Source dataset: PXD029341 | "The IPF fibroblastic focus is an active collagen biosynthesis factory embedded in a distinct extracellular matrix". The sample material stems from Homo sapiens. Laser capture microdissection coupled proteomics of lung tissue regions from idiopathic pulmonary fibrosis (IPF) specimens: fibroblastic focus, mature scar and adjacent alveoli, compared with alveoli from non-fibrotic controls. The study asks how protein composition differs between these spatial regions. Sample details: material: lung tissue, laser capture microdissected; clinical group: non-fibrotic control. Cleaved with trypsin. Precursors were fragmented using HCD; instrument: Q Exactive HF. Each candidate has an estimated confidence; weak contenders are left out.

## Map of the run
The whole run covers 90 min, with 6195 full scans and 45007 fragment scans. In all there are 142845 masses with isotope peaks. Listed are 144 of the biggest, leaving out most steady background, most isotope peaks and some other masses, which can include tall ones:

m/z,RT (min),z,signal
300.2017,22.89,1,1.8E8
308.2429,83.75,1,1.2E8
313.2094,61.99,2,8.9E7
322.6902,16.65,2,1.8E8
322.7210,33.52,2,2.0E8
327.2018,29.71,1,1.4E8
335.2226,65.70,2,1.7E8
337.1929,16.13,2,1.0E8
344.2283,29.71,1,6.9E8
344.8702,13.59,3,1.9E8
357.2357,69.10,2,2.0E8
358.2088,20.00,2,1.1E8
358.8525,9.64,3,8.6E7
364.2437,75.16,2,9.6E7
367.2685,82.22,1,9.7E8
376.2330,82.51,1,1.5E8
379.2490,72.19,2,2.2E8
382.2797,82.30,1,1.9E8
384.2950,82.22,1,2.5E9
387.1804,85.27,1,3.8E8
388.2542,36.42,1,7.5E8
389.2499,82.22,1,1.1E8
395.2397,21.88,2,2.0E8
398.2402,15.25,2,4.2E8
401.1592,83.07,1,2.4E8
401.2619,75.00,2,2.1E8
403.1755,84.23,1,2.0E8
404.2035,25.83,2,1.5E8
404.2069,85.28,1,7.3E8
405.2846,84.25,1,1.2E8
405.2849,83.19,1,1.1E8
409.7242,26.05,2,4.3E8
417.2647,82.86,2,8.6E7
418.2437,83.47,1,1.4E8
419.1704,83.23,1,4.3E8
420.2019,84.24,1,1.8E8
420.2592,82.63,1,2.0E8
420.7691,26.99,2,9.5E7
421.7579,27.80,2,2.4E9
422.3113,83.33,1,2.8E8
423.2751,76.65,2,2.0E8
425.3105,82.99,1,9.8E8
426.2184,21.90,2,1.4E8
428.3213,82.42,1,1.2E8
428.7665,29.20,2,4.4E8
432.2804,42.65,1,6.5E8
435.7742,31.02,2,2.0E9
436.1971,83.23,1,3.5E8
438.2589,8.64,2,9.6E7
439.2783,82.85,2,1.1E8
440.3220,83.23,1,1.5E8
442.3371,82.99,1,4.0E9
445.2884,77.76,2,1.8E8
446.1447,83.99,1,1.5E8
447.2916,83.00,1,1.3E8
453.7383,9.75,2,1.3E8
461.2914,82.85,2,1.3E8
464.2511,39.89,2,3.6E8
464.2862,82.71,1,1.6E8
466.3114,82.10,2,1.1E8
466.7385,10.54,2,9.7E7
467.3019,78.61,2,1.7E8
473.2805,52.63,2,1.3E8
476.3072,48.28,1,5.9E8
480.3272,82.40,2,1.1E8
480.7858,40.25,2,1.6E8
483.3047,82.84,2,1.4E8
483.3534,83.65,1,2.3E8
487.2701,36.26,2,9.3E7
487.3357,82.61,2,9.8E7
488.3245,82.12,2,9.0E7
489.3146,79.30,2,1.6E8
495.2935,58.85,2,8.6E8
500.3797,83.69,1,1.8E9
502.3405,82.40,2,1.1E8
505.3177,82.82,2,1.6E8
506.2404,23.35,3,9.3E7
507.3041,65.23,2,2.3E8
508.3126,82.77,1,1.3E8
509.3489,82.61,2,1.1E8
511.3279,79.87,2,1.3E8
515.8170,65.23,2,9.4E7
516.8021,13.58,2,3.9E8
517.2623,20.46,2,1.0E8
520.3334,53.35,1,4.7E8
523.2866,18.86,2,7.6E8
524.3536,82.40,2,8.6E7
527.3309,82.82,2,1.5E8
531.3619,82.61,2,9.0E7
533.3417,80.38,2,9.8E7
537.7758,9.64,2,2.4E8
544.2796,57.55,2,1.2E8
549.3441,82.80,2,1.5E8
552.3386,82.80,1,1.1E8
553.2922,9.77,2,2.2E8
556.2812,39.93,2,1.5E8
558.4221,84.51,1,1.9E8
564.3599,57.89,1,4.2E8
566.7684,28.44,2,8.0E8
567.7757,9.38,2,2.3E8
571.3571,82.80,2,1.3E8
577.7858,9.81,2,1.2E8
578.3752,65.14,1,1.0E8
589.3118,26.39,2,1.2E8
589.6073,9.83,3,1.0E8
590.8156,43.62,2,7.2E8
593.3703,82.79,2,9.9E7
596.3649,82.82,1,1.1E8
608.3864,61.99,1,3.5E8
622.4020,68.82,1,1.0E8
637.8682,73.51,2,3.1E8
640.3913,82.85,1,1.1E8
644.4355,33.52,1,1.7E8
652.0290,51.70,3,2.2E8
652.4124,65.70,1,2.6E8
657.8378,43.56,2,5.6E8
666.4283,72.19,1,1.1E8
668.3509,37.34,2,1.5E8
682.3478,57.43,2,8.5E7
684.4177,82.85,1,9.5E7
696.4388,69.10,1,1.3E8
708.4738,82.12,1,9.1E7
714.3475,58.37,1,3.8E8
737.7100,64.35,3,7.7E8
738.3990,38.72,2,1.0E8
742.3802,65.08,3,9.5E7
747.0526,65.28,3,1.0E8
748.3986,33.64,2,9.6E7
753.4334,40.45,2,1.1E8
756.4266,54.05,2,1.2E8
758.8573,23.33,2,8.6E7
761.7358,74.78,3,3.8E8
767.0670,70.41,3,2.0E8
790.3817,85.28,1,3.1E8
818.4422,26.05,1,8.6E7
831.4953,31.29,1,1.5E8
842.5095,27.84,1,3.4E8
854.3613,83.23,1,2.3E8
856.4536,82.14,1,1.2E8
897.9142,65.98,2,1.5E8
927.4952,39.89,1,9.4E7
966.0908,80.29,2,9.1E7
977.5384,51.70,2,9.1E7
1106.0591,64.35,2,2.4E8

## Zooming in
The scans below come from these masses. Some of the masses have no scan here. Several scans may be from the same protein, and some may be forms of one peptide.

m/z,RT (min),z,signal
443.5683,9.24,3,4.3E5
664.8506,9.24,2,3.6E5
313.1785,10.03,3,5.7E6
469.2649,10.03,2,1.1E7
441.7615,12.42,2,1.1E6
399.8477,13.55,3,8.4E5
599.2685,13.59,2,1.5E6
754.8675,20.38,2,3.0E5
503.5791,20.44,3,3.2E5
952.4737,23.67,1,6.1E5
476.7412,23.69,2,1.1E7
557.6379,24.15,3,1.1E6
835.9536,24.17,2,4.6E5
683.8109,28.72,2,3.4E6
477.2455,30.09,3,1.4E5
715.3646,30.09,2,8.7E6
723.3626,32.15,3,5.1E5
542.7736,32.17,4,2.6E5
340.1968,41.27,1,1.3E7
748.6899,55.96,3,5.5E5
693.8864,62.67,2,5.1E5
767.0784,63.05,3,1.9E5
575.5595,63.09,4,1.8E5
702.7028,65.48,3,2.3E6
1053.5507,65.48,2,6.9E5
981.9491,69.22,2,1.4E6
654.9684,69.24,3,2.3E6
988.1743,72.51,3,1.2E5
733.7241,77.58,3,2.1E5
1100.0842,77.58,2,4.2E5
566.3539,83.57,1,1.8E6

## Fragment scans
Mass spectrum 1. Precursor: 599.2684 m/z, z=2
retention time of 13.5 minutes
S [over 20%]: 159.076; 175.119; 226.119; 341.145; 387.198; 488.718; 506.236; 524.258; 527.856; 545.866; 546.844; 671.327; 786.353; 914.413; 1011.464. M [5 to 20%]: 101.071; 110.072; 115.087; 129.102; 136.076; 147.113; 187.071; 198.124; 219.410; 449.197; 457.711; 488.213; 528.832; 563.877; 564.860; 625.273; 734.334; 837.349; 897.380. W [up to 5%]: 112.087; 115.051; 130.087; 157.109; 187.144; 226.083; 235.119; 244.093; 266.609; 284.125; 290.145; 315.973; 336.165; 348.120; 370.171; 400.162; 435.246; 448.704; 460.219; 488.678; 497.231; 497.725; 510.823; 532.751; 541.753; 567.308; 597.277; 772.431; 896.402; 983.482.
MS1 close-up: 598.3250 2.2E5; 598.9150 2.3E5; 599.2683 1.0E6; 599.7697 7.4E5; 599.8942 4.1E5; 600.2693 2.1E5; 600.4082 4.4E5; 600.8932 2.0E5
Match: DAPQDFHPDR
Confidence in the match: secure
Marked peaks: [(101.07, "Imm-Q"), (110.07, "Imm-H"), (112.09, "Imm-R-NH3"), (157.11, "y1-H2O"), (159.08, "a2"), (175.12, "y1"), (187.07, "b2"), (198.12, "PQ-CO internal"), (226.12, "PQ internal"), (235.12, "HP internal"), (244.09, "QD internal"), (284.13, "b3"), (290.15, "y2"), (336.17, "y5^2+"), (341.15, "PQD internal"), (370.17, "y3-NH3"), (387.20, "y3"), (400.16, "DFH internal"), (448.70, "y7-H2O^2+"), (449.20, "y7-NH3^2+"), (457.71, "y7^2+"), (488.21, "PQDF internal"), (497.23, "y8-H2O^2+"), (497.73, "y8-NH3^2+"), (506.24, "y8^2+"), (524.26, "y4"), (532.75, "y9-H2O^2+"), (541.75, "y9^2+"), (625.27, "PQDFH internal"), (671.33, "y5"), (786.35, "y6"), (896.40, "y7-H2O"), (897.38, "y7-NH3"), (914.41, "y7"), (1011.46, "y8")]

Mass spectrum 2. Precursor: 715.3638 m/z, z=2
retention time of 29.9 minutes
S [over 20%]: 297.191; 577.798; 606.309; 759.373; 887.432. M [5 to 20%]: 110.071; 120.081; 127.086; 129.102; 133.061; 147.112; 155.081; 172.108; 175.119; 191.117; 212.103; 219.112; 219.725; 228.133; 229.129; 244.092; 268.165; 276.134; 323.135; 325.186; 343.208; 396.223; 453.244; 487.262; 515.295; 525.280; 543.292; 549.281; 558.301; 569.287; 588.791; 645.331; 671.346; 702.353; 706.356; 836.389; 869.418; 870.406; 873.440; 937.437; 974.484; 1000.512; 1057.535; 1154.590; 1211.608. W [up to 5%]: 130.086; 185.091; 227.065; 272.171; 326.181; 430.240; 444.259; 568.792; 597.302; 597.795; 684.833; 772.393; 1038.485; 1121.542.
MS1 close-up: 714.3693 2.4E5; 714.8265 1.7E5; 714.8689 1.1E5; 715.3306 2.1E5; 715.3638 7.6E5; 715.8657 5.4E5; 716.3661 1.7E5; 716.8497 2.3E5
Match: AFGPGLQGGSAGSPAR
Confidence in the match: secure
Marked peaks: [(120.08, "Imm-F"), (127.09, "GP-CO internal"), (155.08, "GP internal"), (175.12, "y1"), (185.09, "SP internal"), (191.12, "a2"), (212.10, "GPG internal"), (219.11, "b2"), (229.13, "y2-NH3"), (268.17, "PGL internal"), (276.13, "b3"), (325.19, "GPGL internal"), (326.18, "y3-NH3"), (343.21, "y3"), (396.22, "PGLQ internal"), (430.24, "y4"), (453.24, "PGLQG internal"), (487.26, "y5"), (515.30, "a6"), (525.28, "b6-H2O"), (543.29, "b6"), (558.30, "y6"), (568.79, "y13-H2O^2+"), (569.29, "y13-NH3^2+"), (577.80, "y13^2+"), (597.30, "y14-H2O^2+"), (597.80, "y14-NH3^2+"), (606.31, "y14^2+"), (645.33, "y7"), (671.35, "b7"), (702.35, "y8"), (706.36, "p-H2O^2+"), (759.37, "y9"), (869.42, "y10-H2O"), (870.41, "y10-NH3"), (887.43, "y10"), (1000.51, "y11"), (1057.54, "y12"), (1154.59, "y13"), (1211.61, "y14")]

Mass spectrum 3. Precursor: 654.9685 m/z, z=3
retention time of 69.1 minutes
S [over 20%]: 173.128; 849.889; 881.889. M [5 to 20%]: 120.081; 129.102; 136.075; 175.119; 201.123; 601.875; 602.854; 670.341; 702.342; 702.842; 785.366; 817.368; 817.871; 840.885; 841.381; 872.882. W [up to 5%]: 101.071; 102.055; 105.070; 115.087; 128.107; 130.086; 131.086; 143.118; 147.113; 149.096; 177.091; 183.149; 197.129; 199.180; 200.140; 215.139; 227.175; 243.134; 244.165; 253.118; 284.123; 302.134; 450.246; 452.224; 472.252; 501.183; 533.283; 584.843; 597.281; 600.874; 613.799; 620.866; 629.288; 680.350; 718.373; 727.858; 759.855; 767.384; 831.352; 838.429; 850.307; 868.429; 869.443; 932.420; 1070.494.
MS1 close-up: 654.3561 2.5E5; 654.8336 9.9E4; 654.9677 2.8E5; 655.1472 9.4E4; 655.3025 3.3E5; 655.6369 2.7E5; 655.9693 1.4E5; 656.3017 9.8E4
Match: SLEDDIRSDTSFM(ox)FQR
Confidence in the match: secure
Marked peaks: [(101.07, "Imm-Q"), (102.06, "Imm-E"), (120.08, "Imm-F"), (173.13, "a2"), (175.12, "y1"), (201.12, "b2"), (215.14, "LE-CO internal"), (243.13, "LE internal"), (450.25, "y3"), (472.25, "DIRS internal"), (533.28, "y4-CH4SO"), (597.28, "y4"), (670.34, "y11-CH4SO^2+"), (680.35, "y5-CH4SO"), (702.34, "y11^2+"), (702.84, "y11^2+ isotope"), (727.86, "y12-CH4SO^2+"), (759.86, "y12^2+"), (767.38, "y6-CH4SO"), (785.37, "y13-CH4SO^2+"), (817.37, "y13^2+"), (817.87, "y13^2+ isotope"), (849.89, "y14-CH4SO^2+"), (868.43, "y7-CH4SO"), (872.88, "y14-H2O^2+"), (881.89, "y14^2+"), (1070.49, "y9-CH4SO")]

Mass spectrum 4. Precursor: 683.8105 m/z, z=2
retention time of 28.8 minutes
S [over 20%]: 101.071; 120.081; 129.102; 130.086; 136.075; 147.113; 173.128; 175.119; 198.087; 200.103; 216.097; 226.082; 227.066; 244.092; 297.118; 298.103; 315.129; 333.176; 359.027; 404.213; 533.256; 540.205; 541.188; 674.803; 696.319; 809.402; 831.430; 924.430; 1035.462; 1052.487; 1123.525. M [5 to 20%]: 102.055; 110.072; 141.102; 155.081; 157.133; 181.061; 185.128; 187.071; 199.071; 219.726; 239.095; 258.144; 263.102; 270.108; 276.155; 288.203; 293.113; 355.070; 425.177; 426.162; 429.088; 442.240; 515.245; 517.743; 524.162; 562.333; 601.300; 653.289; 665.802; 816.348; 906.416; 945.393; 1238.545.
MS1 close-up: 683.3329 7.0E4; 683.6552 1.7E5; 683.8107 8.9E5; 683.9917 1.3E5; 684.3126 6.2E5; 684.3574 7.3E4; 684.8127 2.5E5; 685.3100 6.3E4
Match: QDAQDLYEAGEK
Confidence in the match: secure
Marked peaks: [(101.07, "a1"), (102.06, "Imm-E"), (129.10, "y1-H2O"), (130.09, "y1-NH3"), (136.08, "Imm-Y"), (147.11, "y1"), (187.07, "DA internal"), (200.10, "AQ internal"), (216.10, "a2"), (226.08, "b2-H2O"), (227.07, "b2-NH3"), (244.09, "b2"), (258.14, "y2-H2O"), (276.16, "y2"), (293.11, "YE internal"), (297.12, "b3-H2O"), (298.10, "b3-NH3"), (315.13, "b3"), (333.18, "y3"), (404.21, "y4"), (425.18, "b4-H2O"), (426.16, "b4-NH3"), (515.25, "y5-H2O"), (517.74, "y9-H2O^2+"), (533.26, "y5"), (540.21, "b5-H2O"), (541.19, "b5-NH3"), (653.29, "b6-H2O"), (674.80, "p-H2O^2+"), (696.32, "y6"), (809.40, "y7"), (816.35, "b7-H2O"), (906.42, "y8-H2O"), (924.43, "y8"), (945.39, "b8-H2O"), (1035.46, "y9-NH3"), (1052.49, "y9"), (1123.53, "y10"), (1238.55, "y11")]

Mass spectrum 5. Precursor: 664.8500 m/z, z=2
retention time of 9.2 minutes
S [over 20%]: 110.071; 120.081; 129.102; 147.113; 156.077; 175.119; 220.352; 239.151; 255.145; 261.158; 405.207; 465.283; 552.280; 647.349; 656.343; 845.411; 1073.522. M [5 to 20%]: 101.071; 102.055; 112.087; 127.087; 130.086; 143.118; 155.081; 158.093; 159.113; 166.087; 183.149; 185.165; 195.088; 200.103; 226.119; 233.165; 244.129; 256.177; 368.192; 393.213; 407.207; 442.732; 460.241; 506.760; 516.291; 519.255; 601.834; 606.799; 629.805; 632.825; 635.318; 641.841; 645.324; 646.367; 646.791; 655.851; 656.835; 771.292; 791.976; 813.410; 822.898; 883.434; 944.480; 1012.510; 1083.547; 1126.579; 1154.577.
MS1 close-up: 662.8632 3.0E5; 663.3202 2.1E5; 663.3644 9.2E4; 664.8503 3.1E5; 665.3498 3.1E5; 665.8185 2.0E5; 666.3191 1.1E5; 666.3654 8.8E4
Match: VREVAEEAQAAR
Confidence in the match: secure
Marked peaks: [(101.07, "Imm-Q"), (102.06, "Imm-E"), (112.09, "Imm-R-NH3"), (158.09, "y1-NH3"), (175.12, "y1"), (239.15, "b2-NH3"), (256.18, "b2"), (368.19, "b3-NH3"), (407.21, "b7^2+"), (442.73, "b8^2+"), (506.76, "b9^2+"), (516.29, "y5"), (606.80, "y11-NH3^2+"), (645.32, "y6"), (655.85, "p-H2O^2+"), (656.34, "p-NH3^2+"), (813.41, "b7"), (845.41, "y8"), (944.48, "y9"), (1012.51, "b9"), (1073.52, "y10"), (1083.55, "b10"), (1126.58, "a11"), (1154.58, "b11")]

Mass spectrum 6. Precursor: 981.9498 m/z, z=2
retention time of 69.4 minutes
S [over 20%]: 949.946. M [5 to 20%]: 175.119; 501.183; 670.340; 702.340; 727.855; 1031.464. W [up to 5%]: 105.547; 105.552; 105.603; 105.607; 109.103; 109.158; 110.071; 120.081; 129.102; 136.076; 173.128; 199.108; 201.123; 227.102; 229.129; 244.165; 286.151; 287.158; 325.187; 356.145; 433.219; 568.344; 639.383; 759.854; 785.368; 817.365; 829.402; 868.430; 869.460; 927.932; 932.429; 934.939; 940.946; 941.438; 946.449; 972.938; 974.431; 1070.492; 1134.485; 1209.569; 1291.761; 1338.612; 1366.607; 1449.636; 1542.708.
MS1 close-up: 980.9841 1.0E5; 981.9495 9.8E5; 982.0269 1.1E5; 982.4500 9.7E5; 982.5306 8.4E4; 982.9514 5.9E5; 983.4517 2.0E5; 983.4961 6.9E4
Same neutral mass as scan 3, in a different charge state and at about the same time. Shared peaks include that scan's b2, y1, y11^2+, y12^2+ and y13^2+.
Match: SLEDDIRSDTSFM(ox)FQR
Confidence in the match: secure
Marked peaks: [(120.08, "Imm-F"), (173.13, "a2"), (175.12, "y1"), (201.12, "b2"), (286.15, "y2-NH3"), (433.22, "y3-NH3"), (670.34, "y11-CH4SO^2+"), (702.34, "y11^2+"), (727.86, "y12-CH4SO^2+"), (759.85, "y12^2+"), (785.37, "y13-CH4SO^2+"), (817.37, "y13^2+"), (829.40, "b7"), (868.43, "y7-CH4SO"), (932.43, "y7"), (949.95, "p-CH4SO^2+"), (972.94, "p-H2O^2+"), (1031.46, "b9"), (1070.49, "y9-CH4SO"), (1134.49, "y9"), (1338.61, "a12"), (1366.61, "b12")]

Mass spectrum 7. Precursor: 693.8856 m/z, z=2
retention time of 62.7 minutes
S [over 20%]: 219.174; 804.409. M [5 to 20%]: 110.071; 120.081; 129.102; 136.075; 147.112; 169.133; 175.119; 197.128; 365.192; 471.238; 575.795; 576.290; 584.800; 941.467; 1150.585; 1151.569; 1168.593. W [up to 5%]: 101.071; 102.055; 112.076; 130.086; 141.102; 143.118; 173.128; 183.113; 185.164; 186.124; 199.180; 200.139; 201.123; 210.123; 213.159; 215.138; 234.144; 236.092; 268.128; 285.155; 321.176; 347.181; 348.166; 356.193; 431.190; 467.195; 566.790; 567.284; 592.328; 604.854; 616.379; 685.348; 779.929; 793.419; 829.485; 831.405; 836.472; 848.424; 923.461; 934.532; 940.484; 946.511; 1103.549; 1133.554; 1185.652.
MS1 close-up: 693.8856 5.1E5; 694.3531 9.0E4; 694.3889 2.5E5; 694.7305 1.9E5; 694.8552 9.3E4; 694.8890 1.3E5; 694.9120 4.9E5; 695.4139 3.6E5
Match: unknown

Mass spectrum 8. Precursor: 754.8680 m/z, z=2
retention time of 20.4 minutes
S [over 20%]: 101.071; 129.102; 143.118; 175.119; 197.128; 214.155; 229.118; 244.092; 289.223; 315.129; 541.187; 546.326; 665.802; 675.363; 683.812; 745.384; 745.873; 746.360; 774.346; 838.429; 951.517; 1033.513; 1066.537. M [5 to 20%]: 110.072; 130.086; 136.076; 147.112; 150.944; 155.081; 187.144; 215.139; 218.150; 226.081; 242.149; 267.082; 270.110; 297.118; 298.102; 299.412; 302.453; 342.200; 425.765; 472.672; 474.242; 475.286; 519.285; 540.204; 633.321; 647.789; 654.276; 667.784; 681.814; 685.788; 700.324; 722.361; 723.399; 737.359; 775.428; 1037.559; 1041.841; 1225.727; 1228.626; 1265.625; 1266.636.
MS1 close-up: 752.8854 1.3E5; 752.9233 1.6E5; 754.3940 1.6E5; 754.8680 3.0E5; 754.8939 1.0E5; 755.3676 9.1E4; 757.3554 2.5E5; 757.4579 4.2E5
Relative to scan 4, this peptide measures about 142.12 Da heavier. The peaks in common include that scan's b2, b3 and y1. Shifted by that mass: scan 4's y3 to 475.29 (y4 here), y4 to 546.33 (y5 here), y5 to 675.36 (y6 here), y6 to 838.43 (y7 here), y7 to 951.52 (y8 here).
Match: QDAQDLYEAGEK(me)K
Confidence in the match: probable
Marked peaks: [(101.07, "a1"), (129.10, "y1-H2O"), (130.09, "y1-NH3"), (136.08, "Imm-Y"), (147.11, "y1"), (226.08, "b2-H2O"), (229.12, "DL internal"), (244.09, "b2"), (289.22, "y2"), (297.12, "b3-H2O"), (298.10, "b3-NH3"), (315.13, "b3"), (475.29, "y4"), (540.20, "b5-H2O"), (541.19, "b5-NH3"), (546.33, "y5"), (633.32, "y11^2+"), (654.28, "b6-NH3"), (675.36, "y6"), (681.81, "b12^2+"), (838.43, "y7"), (951.52, "y8"), (1066.54, "y9"), (1265.63, "y11"), (1266.64, "y11 isotope")]

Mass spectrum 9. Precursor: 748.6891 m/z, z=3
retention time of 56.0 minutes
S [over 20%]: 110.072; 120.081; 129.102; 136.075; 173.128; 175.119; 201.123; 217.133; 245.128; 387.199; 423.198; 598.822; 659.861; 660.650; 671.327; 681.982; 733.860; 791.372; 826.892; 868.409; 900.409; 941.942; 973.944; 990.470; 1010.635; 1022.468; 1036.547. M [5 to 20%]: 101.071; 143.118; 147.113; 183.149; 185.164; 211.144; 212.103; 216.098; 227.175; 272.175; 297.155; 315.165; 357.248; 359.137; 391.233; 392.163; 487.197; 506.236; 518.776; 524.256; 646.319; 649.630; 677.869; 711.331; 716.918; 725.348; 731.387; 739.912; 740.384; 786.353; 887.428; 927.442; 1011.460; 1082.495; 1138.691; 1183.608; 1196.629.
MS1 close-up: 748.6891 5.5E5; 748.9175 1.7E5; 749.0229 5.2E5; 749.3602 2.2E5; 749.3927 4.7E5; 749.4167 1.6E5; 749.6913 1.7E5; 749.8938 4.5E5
Compared with scan 1, this peptide measures about 1046.52 Da heavier. Recurring here: scan 1's y1, y3, y4, y5, y6, y8 and y8^2+.
Match: LSPFM(ox)ADIRDAPQDFHPDR
Confidence in the match: secure
Marked peaks: [(101.07, "Imm-Q"), (110.07, "Imm-H"), (120.08, "Imm-F"), (173.13, "a2"), (175.12, "y1"), (201.12, "b2"), (297.16, "APQ internal"), (387.20, "y3"), (392.16, "PFM(ox) internal"), (506.24, "y8^2+"), (524.26, "y4"), (649.63, "y16^3+"), (671.33, "y5"), (681.98, "y17^3+"), (725.35, "y12-NH3^2+"), (733.86, "y12^2+"), (786.35, "y6"), (791.37, "y13^2+"), (826.89, "y14^2+"), (868.41, "y15-CH4SO^2+"), (900.41, "y15^2+"), (941.94, "y16-CH4SO^2+"), (973.94, "y16^2+"), (990.47, "y17-CH4SO^2+"), (1011.46, "y8"), (1022.47, "y17^2+"), (1082.50, "y9")]
Probable co-eluting peptide: QSVFPFESGKPFK (2+), giving y1 147.11, b2 216.10, b3 315.17, y3 391.23, y9 1036.55, y10 1183.61

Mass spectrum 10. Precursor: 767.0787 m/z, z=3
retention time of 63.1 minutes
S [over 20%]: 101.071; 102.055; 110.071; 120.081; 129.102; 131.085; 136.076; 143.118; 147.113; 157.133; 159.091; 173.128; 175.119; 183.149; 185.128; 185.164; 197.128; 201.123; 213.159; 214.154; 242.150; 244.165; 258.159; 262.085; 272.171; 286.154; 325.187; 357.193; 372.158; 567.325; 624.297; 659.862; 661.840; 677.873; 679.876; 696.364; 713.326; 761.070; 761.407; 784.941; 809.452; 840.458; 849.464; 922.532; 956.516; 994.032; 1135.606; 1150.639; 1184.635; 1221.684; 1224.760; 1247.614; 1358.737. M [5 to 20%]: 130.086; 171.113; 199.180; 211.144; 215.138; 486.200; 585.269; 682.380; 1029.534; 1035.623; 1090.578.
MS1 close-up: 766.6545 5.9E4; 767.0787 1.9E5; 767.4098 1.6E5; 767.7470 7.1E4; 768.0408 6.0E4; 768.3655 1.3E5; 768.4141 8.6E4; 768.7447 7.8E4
Match: QLM(ox)NVEPIHADILLETYKR
Confidence in the match: secure
Marked peaks: [(101.07, "a1"), (102.06, "Imm-E"), (110.07, "Imm-H"), (136.08, "Imm-Y"), (175.12, "y1"), (183.15, "PI-CO internal"), (211.14, "PI internal"), (214.15, "a2"), (242.15, "b2"), (262.09, "M(ox)N internal"), (325.19, "b3-CH4SO"), (372.16, "b3-NH3"), (486.20, "b4-NH3"), (567.33, "y4"), (585.27, "b5-NH3"), (624.30, "b11-NH3^2+"), (679.88, "y11^2+"), (696.36, "y5"), (713.33, "b6-H2O"), (761.07, "p-H2O^3+"), (761.41, "p-NH3^3+"), (784.94, "y13^2+"), (809.45, "y6"), (840.46, "y14-H2O^2+"), (849.46, "y14^2+"), (922.53, "y7"), (1029.53, "y17^2+"), (1035.62, "y8"), (1150.64, "y9"), (1221.68, "y10"), (1358.74, "y11")]

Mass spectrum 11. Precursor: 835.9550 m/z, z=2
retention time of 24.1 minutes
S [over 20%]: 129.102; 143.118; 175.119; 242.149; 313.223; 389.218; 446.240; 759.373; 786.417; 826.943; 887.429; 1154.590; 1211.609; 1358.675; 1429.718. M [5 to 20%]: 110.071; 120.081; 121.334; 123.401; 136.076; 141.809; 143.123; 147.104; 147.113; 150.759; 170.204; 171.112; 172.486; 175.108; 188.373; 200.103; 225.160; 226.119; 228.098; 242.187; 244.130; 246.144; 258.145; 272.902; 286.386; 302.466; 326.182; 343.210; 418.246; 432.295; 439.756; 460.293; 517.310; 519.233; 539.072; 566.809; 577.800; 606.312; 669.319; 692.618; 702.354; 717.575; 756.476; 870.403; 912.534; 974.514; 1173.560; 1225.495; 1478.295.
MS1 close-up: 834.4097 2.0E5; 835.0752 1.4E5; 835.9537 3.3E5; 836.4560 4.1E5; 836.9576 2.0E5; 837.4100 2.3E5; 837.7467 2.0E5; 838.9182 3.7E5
Relative to scan 2, this peptide measures about 241.18 Da heavier. The peaks in common include scan 2's y3, y8, y9, y10, y13, y13^2+, y14 and y14^2+. Moved by the same mass: scan 2's b2 to 460.29 (b4 here), b3 to 517.31 (b5 here), b7 to 912.53 (b9 here).
Match: VK(me)AFGPGLQGGSAGSPAR
Confidence in the match: probable
Marked peaks: [(120.08, "Imm-F"), (143.12, "GL-CO internal"), (171.11, "GL internal"), (175.12, "y1"), (225.16, "b2-NH3"), (242.15, "LQ internal"), (242.19, "b2"), (313.22, "b3"), (326.18, "y3-NH3"), (343.21, "y3"), (418.25, "K(me)AFG internal"), (432.30, "a4"), (460.29, "b4"), (517.31, "b5"), (577.80, "y13^2+"), (606.31, "y14^2+"), (702.35, "y8"), (759.37, "y9"), (786.42, "y17^2+"), (826.94, "p-H2O^2+"), (870.40, "y10-NH3"), (887.43, "y10"), (912.53, "b9"), (1154.59, "y13"), (1211.61, "y14"), (1358.68, "y15"), (1429.72, "y16")]

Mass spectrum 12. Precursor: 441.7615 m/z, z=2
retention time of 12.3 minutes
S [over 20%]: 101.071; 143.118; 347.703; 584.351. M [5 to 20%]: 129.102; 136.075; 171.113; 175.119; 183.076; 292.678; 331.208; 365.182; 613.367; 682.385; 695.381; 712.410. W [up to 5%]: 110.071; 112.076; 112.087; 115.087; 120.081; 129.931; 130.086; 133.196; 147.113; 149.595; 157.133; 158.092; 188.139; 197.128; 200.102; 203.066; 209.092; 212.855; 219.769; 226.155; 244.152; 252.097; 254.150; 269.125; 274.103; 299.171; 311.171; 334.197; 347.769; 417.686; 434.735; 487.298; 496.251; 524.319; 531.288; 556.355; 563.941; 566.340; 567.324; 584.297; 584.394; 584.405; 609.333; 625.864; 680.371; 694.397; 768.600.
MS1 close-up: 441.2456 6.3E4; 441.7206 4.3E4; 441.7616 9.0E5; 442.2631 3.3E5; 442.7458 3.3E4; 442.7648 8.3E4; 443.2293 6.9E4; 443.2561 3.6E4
Match: GLQPK(fo)GVR
Confidence in the match: probable
Marked peaks: [(101.07, "Imm-Q"), (112.09, "Imm-R-NH3"), (143.12, "a2"), (158.09, "y1-NH3"), (171.11, "b2"), (175.12, "y1"), (226.16, "PK(fo)-CO internal"), (244.15, "y4^2+"), (254.15, "PK(fo) internal"), (292.68, "y5^2+"), (299.17, "b3"), (311.17, "PK(fo)G internal"), (331.21, "y3"), (487.30, "y4"), (567.32, "y5-NH3"), (584.35, "y5"), (609.33, "b6"), (695.38, "y6-NH3"), (712.41, "y6")]

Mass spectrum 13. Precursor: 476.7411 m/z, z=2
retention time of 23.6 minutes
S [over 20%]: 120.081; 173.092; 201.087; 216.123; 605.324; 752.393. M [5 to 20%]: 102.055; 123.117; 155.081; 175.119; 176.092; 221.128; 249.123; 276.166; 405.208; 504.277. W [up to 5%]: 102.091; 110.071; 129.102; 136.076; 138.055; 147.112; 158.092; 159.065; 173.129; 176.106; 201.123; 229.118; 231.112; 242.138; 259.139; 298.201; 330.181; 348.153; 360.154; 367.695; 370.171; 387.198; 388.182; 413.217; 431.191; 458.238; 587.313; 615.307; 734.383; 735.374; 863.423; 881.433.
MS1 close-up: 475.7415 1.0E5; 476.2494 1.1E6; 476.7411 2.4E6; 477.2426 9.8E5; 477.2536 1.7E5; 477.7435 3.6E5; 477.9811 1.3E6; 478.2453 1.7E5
Match: AEFTVETR
Confidence in the match: secure
Marked peaks: [(102.06, "Imm-E"), (120.08, "Imm-F"), (158.09, "y1-NH3"), (173.09, "a2"), (173.13, "TV-CO internal"), (175.12, "y1"), (201.09, "b2"), (201.12, "TV internal"), (221.13, "FT-CO internal"), (229.12, "VE internal"), (231.11, "FT-H2O internal"), (249.12, "FT internal"), (259.14, "y2-NH3"), (276.17, "y2"), (348.15, "b3"), (367.70, "y6-H2O^2+"), (387.20, "y3-H2O"), (388.18, "y3-NH3"), (405.21, "y3"), (431.19, "b4-H2O"), (504.28, "y4"), (587.31, "y5-H2O"), (605.32, "y5"), (734.38, "y6-H2O"), (752.39, "y6"), (863.42, "y7-H2O"), (881.43, "y7")]

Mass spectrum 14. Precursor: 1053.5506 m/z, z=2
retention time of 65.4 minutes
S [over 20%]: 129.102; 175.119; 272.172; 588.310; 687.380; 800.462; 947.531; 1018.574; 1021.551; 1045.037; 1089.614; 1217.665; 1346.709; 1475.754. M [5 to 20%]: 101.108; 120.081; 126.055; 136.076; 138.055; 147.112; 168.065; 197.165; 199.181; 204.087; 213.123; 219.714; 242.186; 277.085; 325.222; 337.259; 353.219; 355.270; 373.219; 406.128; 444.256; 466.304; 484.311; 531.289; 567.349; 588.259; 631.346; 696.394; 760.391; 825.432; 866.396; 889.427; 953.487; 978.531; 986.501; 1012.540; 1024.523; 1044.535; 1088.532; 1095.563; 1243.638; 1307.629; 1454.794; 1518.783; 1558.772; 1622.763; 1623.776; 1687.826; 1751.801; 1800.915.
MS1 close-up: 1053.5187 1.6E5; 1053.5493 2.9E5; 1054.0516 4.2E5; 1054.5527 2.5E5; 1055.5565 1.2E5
Match: KLLEM(ox)EEQAAFLVGSATPR
Confidence in the match: secure
Marked peaks: [(101.11, "a1"), (120.08, "Imm-F"), (175.12, "y1"), (242.19, "b2"), (272.17, "y2"), (277.09, "EM(ox) internal"), (337.26, "b3-H2O"), (355.27, "b3"), (373.22, "y3"), (406.13, "EM(ox)E internal"), (444.26, "y4"), (466.30, "b4-H2O"), (484.31, "b4"), (531.29, "y5"), (567.35, "b5-CH4SO"), (588.31, "y6"), (631.35, "b5"), (687.38, "y7"), (696.39, "b6-CH4SO"), (760.39, "b6"), (800.46, "y8"), (825.43, "b7-CH4SO"), (889.43, "b7"), (947.53, "y9"), (953.49, "b8-CH4SO"), (1018.57, "y10"), (1021.55, "p-CH4SO^2+"), (1044.54, "p-H2O^2+"), (1045.04, "p-NH3^2+"), (1088.53, "b9"), (1089.61, "y11"), (1095.56, "b10-CH4SO"), (1217.67, "y12"), (1346.71, "y13"), (1454.79, "b13-CH4SO"), (1475.75, "y14"), (1518.78, "b13"), (1558.77, "b14-NH3"), (1622.76, "y15"), (1623.78, "y15 isotope"), (1687.83, "y16-CH4SO"), (1751.80, "y16"), (1800.92, "y17-CH4SO")]

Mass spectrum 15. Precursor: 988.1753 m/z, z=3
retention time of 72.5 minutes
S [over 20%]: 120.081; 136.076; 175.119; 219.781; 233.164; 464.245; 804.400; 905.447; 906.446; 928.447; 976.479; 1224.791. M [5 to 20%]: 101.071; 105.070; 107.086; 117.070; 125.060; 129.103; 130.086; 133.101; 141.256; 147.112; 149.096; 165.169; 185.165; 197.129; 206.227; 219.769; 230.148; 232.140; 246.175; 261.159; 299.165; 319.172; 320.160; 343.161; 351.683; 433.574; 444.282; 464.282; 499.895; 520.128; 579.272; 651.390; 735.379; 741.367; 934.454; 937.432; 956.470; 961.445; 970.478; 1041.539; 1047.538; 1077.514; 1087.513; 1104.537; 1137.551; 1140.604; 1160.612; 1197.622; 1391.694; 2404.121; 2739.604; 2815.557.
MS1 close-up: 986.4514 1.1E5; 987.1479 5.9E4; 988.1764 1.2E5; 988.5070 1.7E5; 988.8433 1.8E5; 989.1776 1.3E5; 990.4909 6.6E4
Match: GERVDGNSLIVGYVIGTQQATPGPAYSGR
Confidence in the match: probable
Marked peaks: [(101.07, "Imm-Q"), (136.08, "Imm-Y"), (175.12, "y1"), (232.14, "y2"), (319.17, "y3"), (320.16, "VGY internal"), (804.40, "y8"), (905.45, "y9"), (906.45, "y9 isotope"), (928.45, "b9"), (976.48, "y10"), (1041.54, "b10"), (1087.51, "y11-NH3"), (1104.54, "y11"), (1140.60, "b11"), (1197.62, "b12")]

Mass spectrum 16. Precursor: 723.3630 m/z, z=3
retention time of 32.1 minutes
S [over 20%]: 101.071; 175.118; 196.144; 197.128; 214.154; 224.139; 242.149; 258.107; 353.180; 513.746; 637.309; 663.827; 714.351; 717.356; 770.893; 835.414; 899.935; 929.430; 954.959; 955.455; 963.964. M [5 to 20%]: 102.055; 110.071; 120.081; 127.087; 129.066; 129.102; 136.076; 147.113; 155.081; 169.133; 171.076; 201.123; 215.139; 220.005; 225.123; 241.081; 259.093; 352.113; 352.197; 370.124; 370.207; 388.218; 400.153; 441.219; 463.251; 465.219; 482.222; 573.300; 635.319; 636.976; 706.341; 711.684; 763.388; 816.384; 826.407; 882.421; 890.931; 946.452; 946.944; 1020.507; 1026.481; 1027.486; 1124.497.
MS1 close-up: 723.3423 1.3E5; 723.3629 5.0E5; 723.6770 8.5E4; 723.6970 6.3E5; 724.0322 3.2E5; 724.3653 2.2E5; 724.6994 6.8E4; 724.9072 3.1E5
Match: QIQEEITGNTEALSGRHER
Confidence in the match: secure
Marked peaks: [(101.07, "a1"), (102.06, "Imm-E"), (110.07, "Imm-H"), (175.12, "y1"), (197.13, "IT-H2O internal"), (201.12, "LS internal"), (214.15, "a2"), (215.14, "IT internal"), (224.14, "b2-H2O"), (225.12, "b2-NH3"), (241.08, "EE-H2O internal"), (242.15, "b2"), (258.11, "QE internal"), (259.09, "EE internal"), (352.20, "b3-H2O"), (353.18, "b3-NH3"), (370.21, "b3"), (441.22, "y3"), (463.25, "y8^2+"), (482.22, "b4-NH3"), (635.32, "y11^2+"), (637.31, "y5-NH3"), (663.83, "y12^2+"), (714.35, "y13^2+"), (717.36, "p-H2O^3+"), (770.89, "y14^2+"), (826.41, "y15-H2O^2+"), (835.41, "y15^2+"), (882.42, "b8-NH3"), (890.93, "y16-H2O^2+"), (899.94, "y16^2+"), (954.96, "y17-H2O^2+"), (955.46, "y17-NH3^2+"), (963.96, "y17^2+"), (1020.51, "y18^2+")]

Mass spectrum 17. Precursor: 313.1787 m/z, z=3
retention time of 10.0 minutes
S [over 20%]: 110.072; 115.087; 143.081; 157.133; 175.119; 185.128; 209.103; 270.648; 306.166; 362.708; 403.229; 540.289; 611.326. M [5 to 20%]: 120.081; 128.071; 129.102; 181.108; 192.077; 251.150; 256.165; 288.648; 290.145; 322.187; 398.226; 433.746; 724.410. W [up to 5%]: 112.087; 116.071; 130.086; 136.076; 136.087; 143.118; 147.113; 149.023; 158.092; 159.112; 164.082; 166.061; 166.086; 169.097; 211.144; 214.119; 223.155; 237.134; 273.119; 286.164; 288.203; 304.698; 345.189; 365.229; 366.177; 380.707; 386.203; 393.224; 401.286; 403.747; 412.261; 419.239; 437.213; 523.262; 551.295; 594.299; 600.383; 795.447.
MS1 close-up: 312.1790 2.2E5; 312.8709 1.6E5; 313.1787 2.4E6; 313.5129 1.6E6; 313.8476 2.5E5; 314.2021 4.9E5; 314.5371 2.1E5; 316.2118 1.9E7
Match: AAALAHLDR
Confidence in the match: secure
Marked peaks: [(110.07, "Imm-H"), (112.09, "Imm-R-NH3"), (115.09, "a2"), (143.08, "b2"), (157.13, "AL-CO internal"), (158.09, "y1-NH3"), (175.12, "y1"), (181.11, "AH-CO internal"), (185.13, "AL internal"), (209.10, "AH internal"), (214.12, "b3"), (223.16, "HL-CO internal"), (251.15, "HL internal"), (256.17, "AAL internal"), (270.65, "y4^2+"), (273.12, "y2-NH3"), (290.15, "y2"), (306.17, "y5^2+"), (322.19, "LAH internal"), (362.71, "y6^2+"), (366.18, "HLD internal"), (386.20, "y3-NH3"), (393.22, "ALAH internal"), (398.23, "y7^2+"), (403.23, "y3"), (433.75, "y8^2+"), (437.21, "AHLD internal"), (523.26, "y4-NH3"), (540.29, "y4"), (594.30, "y5-NH3"), (611.33, "y5"), (724.41, "y6"), (795.45, "y7")]

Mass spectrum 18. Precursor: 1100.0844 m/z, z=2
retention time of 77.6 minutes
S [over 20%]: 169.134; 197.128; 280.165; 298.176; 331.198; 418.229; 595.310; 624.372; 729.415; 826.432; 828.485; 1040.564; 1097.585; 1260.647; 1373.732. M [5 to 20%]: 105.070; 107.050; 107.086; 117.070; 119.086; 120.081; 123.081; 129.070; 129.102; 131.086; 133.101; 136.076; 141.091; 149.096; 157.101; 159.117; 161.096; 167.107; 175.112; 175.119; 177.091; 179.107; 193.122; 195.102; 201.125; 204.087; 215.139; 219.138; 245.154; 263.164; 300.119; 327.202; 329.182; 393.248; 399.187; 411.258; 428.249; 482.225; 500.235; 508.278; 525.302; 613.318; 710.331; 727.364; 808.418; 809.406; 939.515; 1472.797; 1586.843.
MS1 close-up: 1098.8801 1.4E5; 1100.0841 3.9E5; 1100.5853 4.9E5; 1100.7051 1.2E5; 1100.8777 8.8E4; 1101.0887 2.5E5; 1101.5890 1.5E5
Match: SDPVTLNVLYGPDVPTISPSK
Confidence in the match: secure
Marked peaks: [(129.10, "y1-H2O"), (136.08, "Imm-Y"), (169.13, "PV-CO internal"), (197.13, "PV internal"), (201.13, "VT internal"), (215.14, "TL internal"), (280.17, "PVT-H2O internal"), (298.18, "PVT internal"), (300.12, "b3"), (327.20, "LNV internal"), (329.18, "TLN internal"), (331.20, "y3"), (399.19, "b4"), (411.26, "PVTL internal"), (418.23, "y4"), (428.25, "VTLN internal"), (482.23, "b5-H2O"), (500.24, "b5"), (525.30, "PVTLN internal"), (595.31, "b6-H2O"), (613.32, "b6"), (624.37, "PVTLNV internal"), (710.33, "b7-NH3"), (727.36, "b7"), (729.42, "y7"), (808.42, "b8-H2O"), (809.41, "b8-NH3"), (826.43, "b8"), (828.49, "y8"), (939.52, "b9"), (1040.56, "y10"), (1097.59, "y11"), (1260.65, "y12"), (1373.73, "y13"), (1472.80, "y14"), (1586.84, "y15")]

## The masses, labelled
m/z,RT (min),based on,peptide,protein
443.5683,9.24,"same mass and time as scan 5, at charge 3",VREVAEEAQAAR,PRX
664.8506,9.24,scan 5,VREVAEEAQAAR,PRX
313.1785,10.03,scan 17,AAALAHLDR,AOC3 (or a close relative)
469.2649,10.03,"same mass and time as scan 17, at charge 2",AAALAHLDR,AOC3 (or a close relative)
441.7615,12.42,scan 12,GLQPK(fo)GVR,FLNA (or a close relative)
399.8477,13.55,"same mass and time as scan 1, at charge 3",DAPQDFHPDR,FLNA
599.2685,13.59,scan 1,DAPQDFHPDR,FLNA
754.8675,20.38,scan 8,QDAQDLYEAGEK(me)K,ANXA4
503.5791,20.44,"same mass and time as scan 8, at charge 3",QDAQDLYEAGEK(me)K,ANXA4
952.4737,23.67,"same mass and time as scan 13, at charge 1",AEFTVETR,FLNA
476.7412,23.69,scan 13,AEFTVETR,FLNA
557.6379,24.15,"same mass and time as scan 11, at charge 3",VK(me)AFGPGLQGGSAGSPAR,FLNA
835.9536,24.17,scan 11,VK(me)AFGPGLQGGSAGSPAR,FLNA
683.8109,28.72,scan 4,QDAQDLYEAGEK,ANXA4
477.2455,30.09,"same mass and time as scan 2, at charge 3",AFGPGLQGGSAGSPAR,FLNA
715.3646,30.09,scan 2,AFGPGLQGGSAGSPAR,FLNA
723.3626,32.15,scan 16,QIQEEITGNTEALSGRHER,PARVA
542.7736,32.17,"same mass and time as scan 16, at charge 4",QIQEEITGNTEALSGRHER,PARVA
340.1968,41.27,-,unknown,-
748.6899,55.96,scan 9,LSPFM(ox)ADIRDAPQDFHPDR,FLNA
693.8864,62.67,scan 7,unknown,-
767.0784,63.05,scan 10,QLM(ox)NVEPIHADILLETYKR,PTPRC
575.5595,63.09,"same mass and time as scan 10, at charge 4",QLM(ox)NVEPIHADILLETYKR,PTPRC
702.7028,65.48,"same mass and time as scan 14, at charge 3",KLLEM(ox)EEQAAFLVGSATPR,AOC3
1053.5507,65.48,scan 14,KLLEM(ox)EEQAAFLVGSATPR,AOC3
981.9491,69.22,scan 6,SLEDDIRSDTSFM(ox)FQR,ANXA4
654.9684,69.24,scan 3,SLEDDIRSDTSFM(ox)FQR,ANXA4
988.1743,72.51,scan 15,GERVDGNSLIVGYVIGTQQATPGPAYSGR,CEACAM6
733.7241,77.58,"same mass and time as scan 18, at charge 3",SDPVTLNVLYGPDVPTISPSK,CEACAM6
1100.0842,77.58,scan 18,SDPVTLNVLYGPDVPTISPSK,CEACAM6
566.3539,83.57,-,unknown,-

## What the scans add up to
- Scans 1, 2, 9, 11, 12 and 13: 6 peptides of Filamin-A (FLNA, P21333). These scans cover residues 302-309, 489-496, 656-674 and 1070-1087 of its 2647 residues. 1 of the peptides could also come from a close relative.
- Scans 3, 4, 6 and 8: 3 peptides of Annexin A4 (ANXA4, P09525). These scans cover residues 135-150 and 173-185 of its 319 residues.
- Scans 14 and 17: 2 peptides of Amine oxidase [copper-containing] 3 (AOC3, Q16853). These scans cover residues 107-115 and 567-585 of its 763 residues. 1 of the peptides could also come from a close relative.
- Scans 15 and 18: 2 peptides of Cell adhesion molecule CEACAM6 (CEACAM6, P40199). These scans cover residues 70-98 and 226-246 of its 344 residues.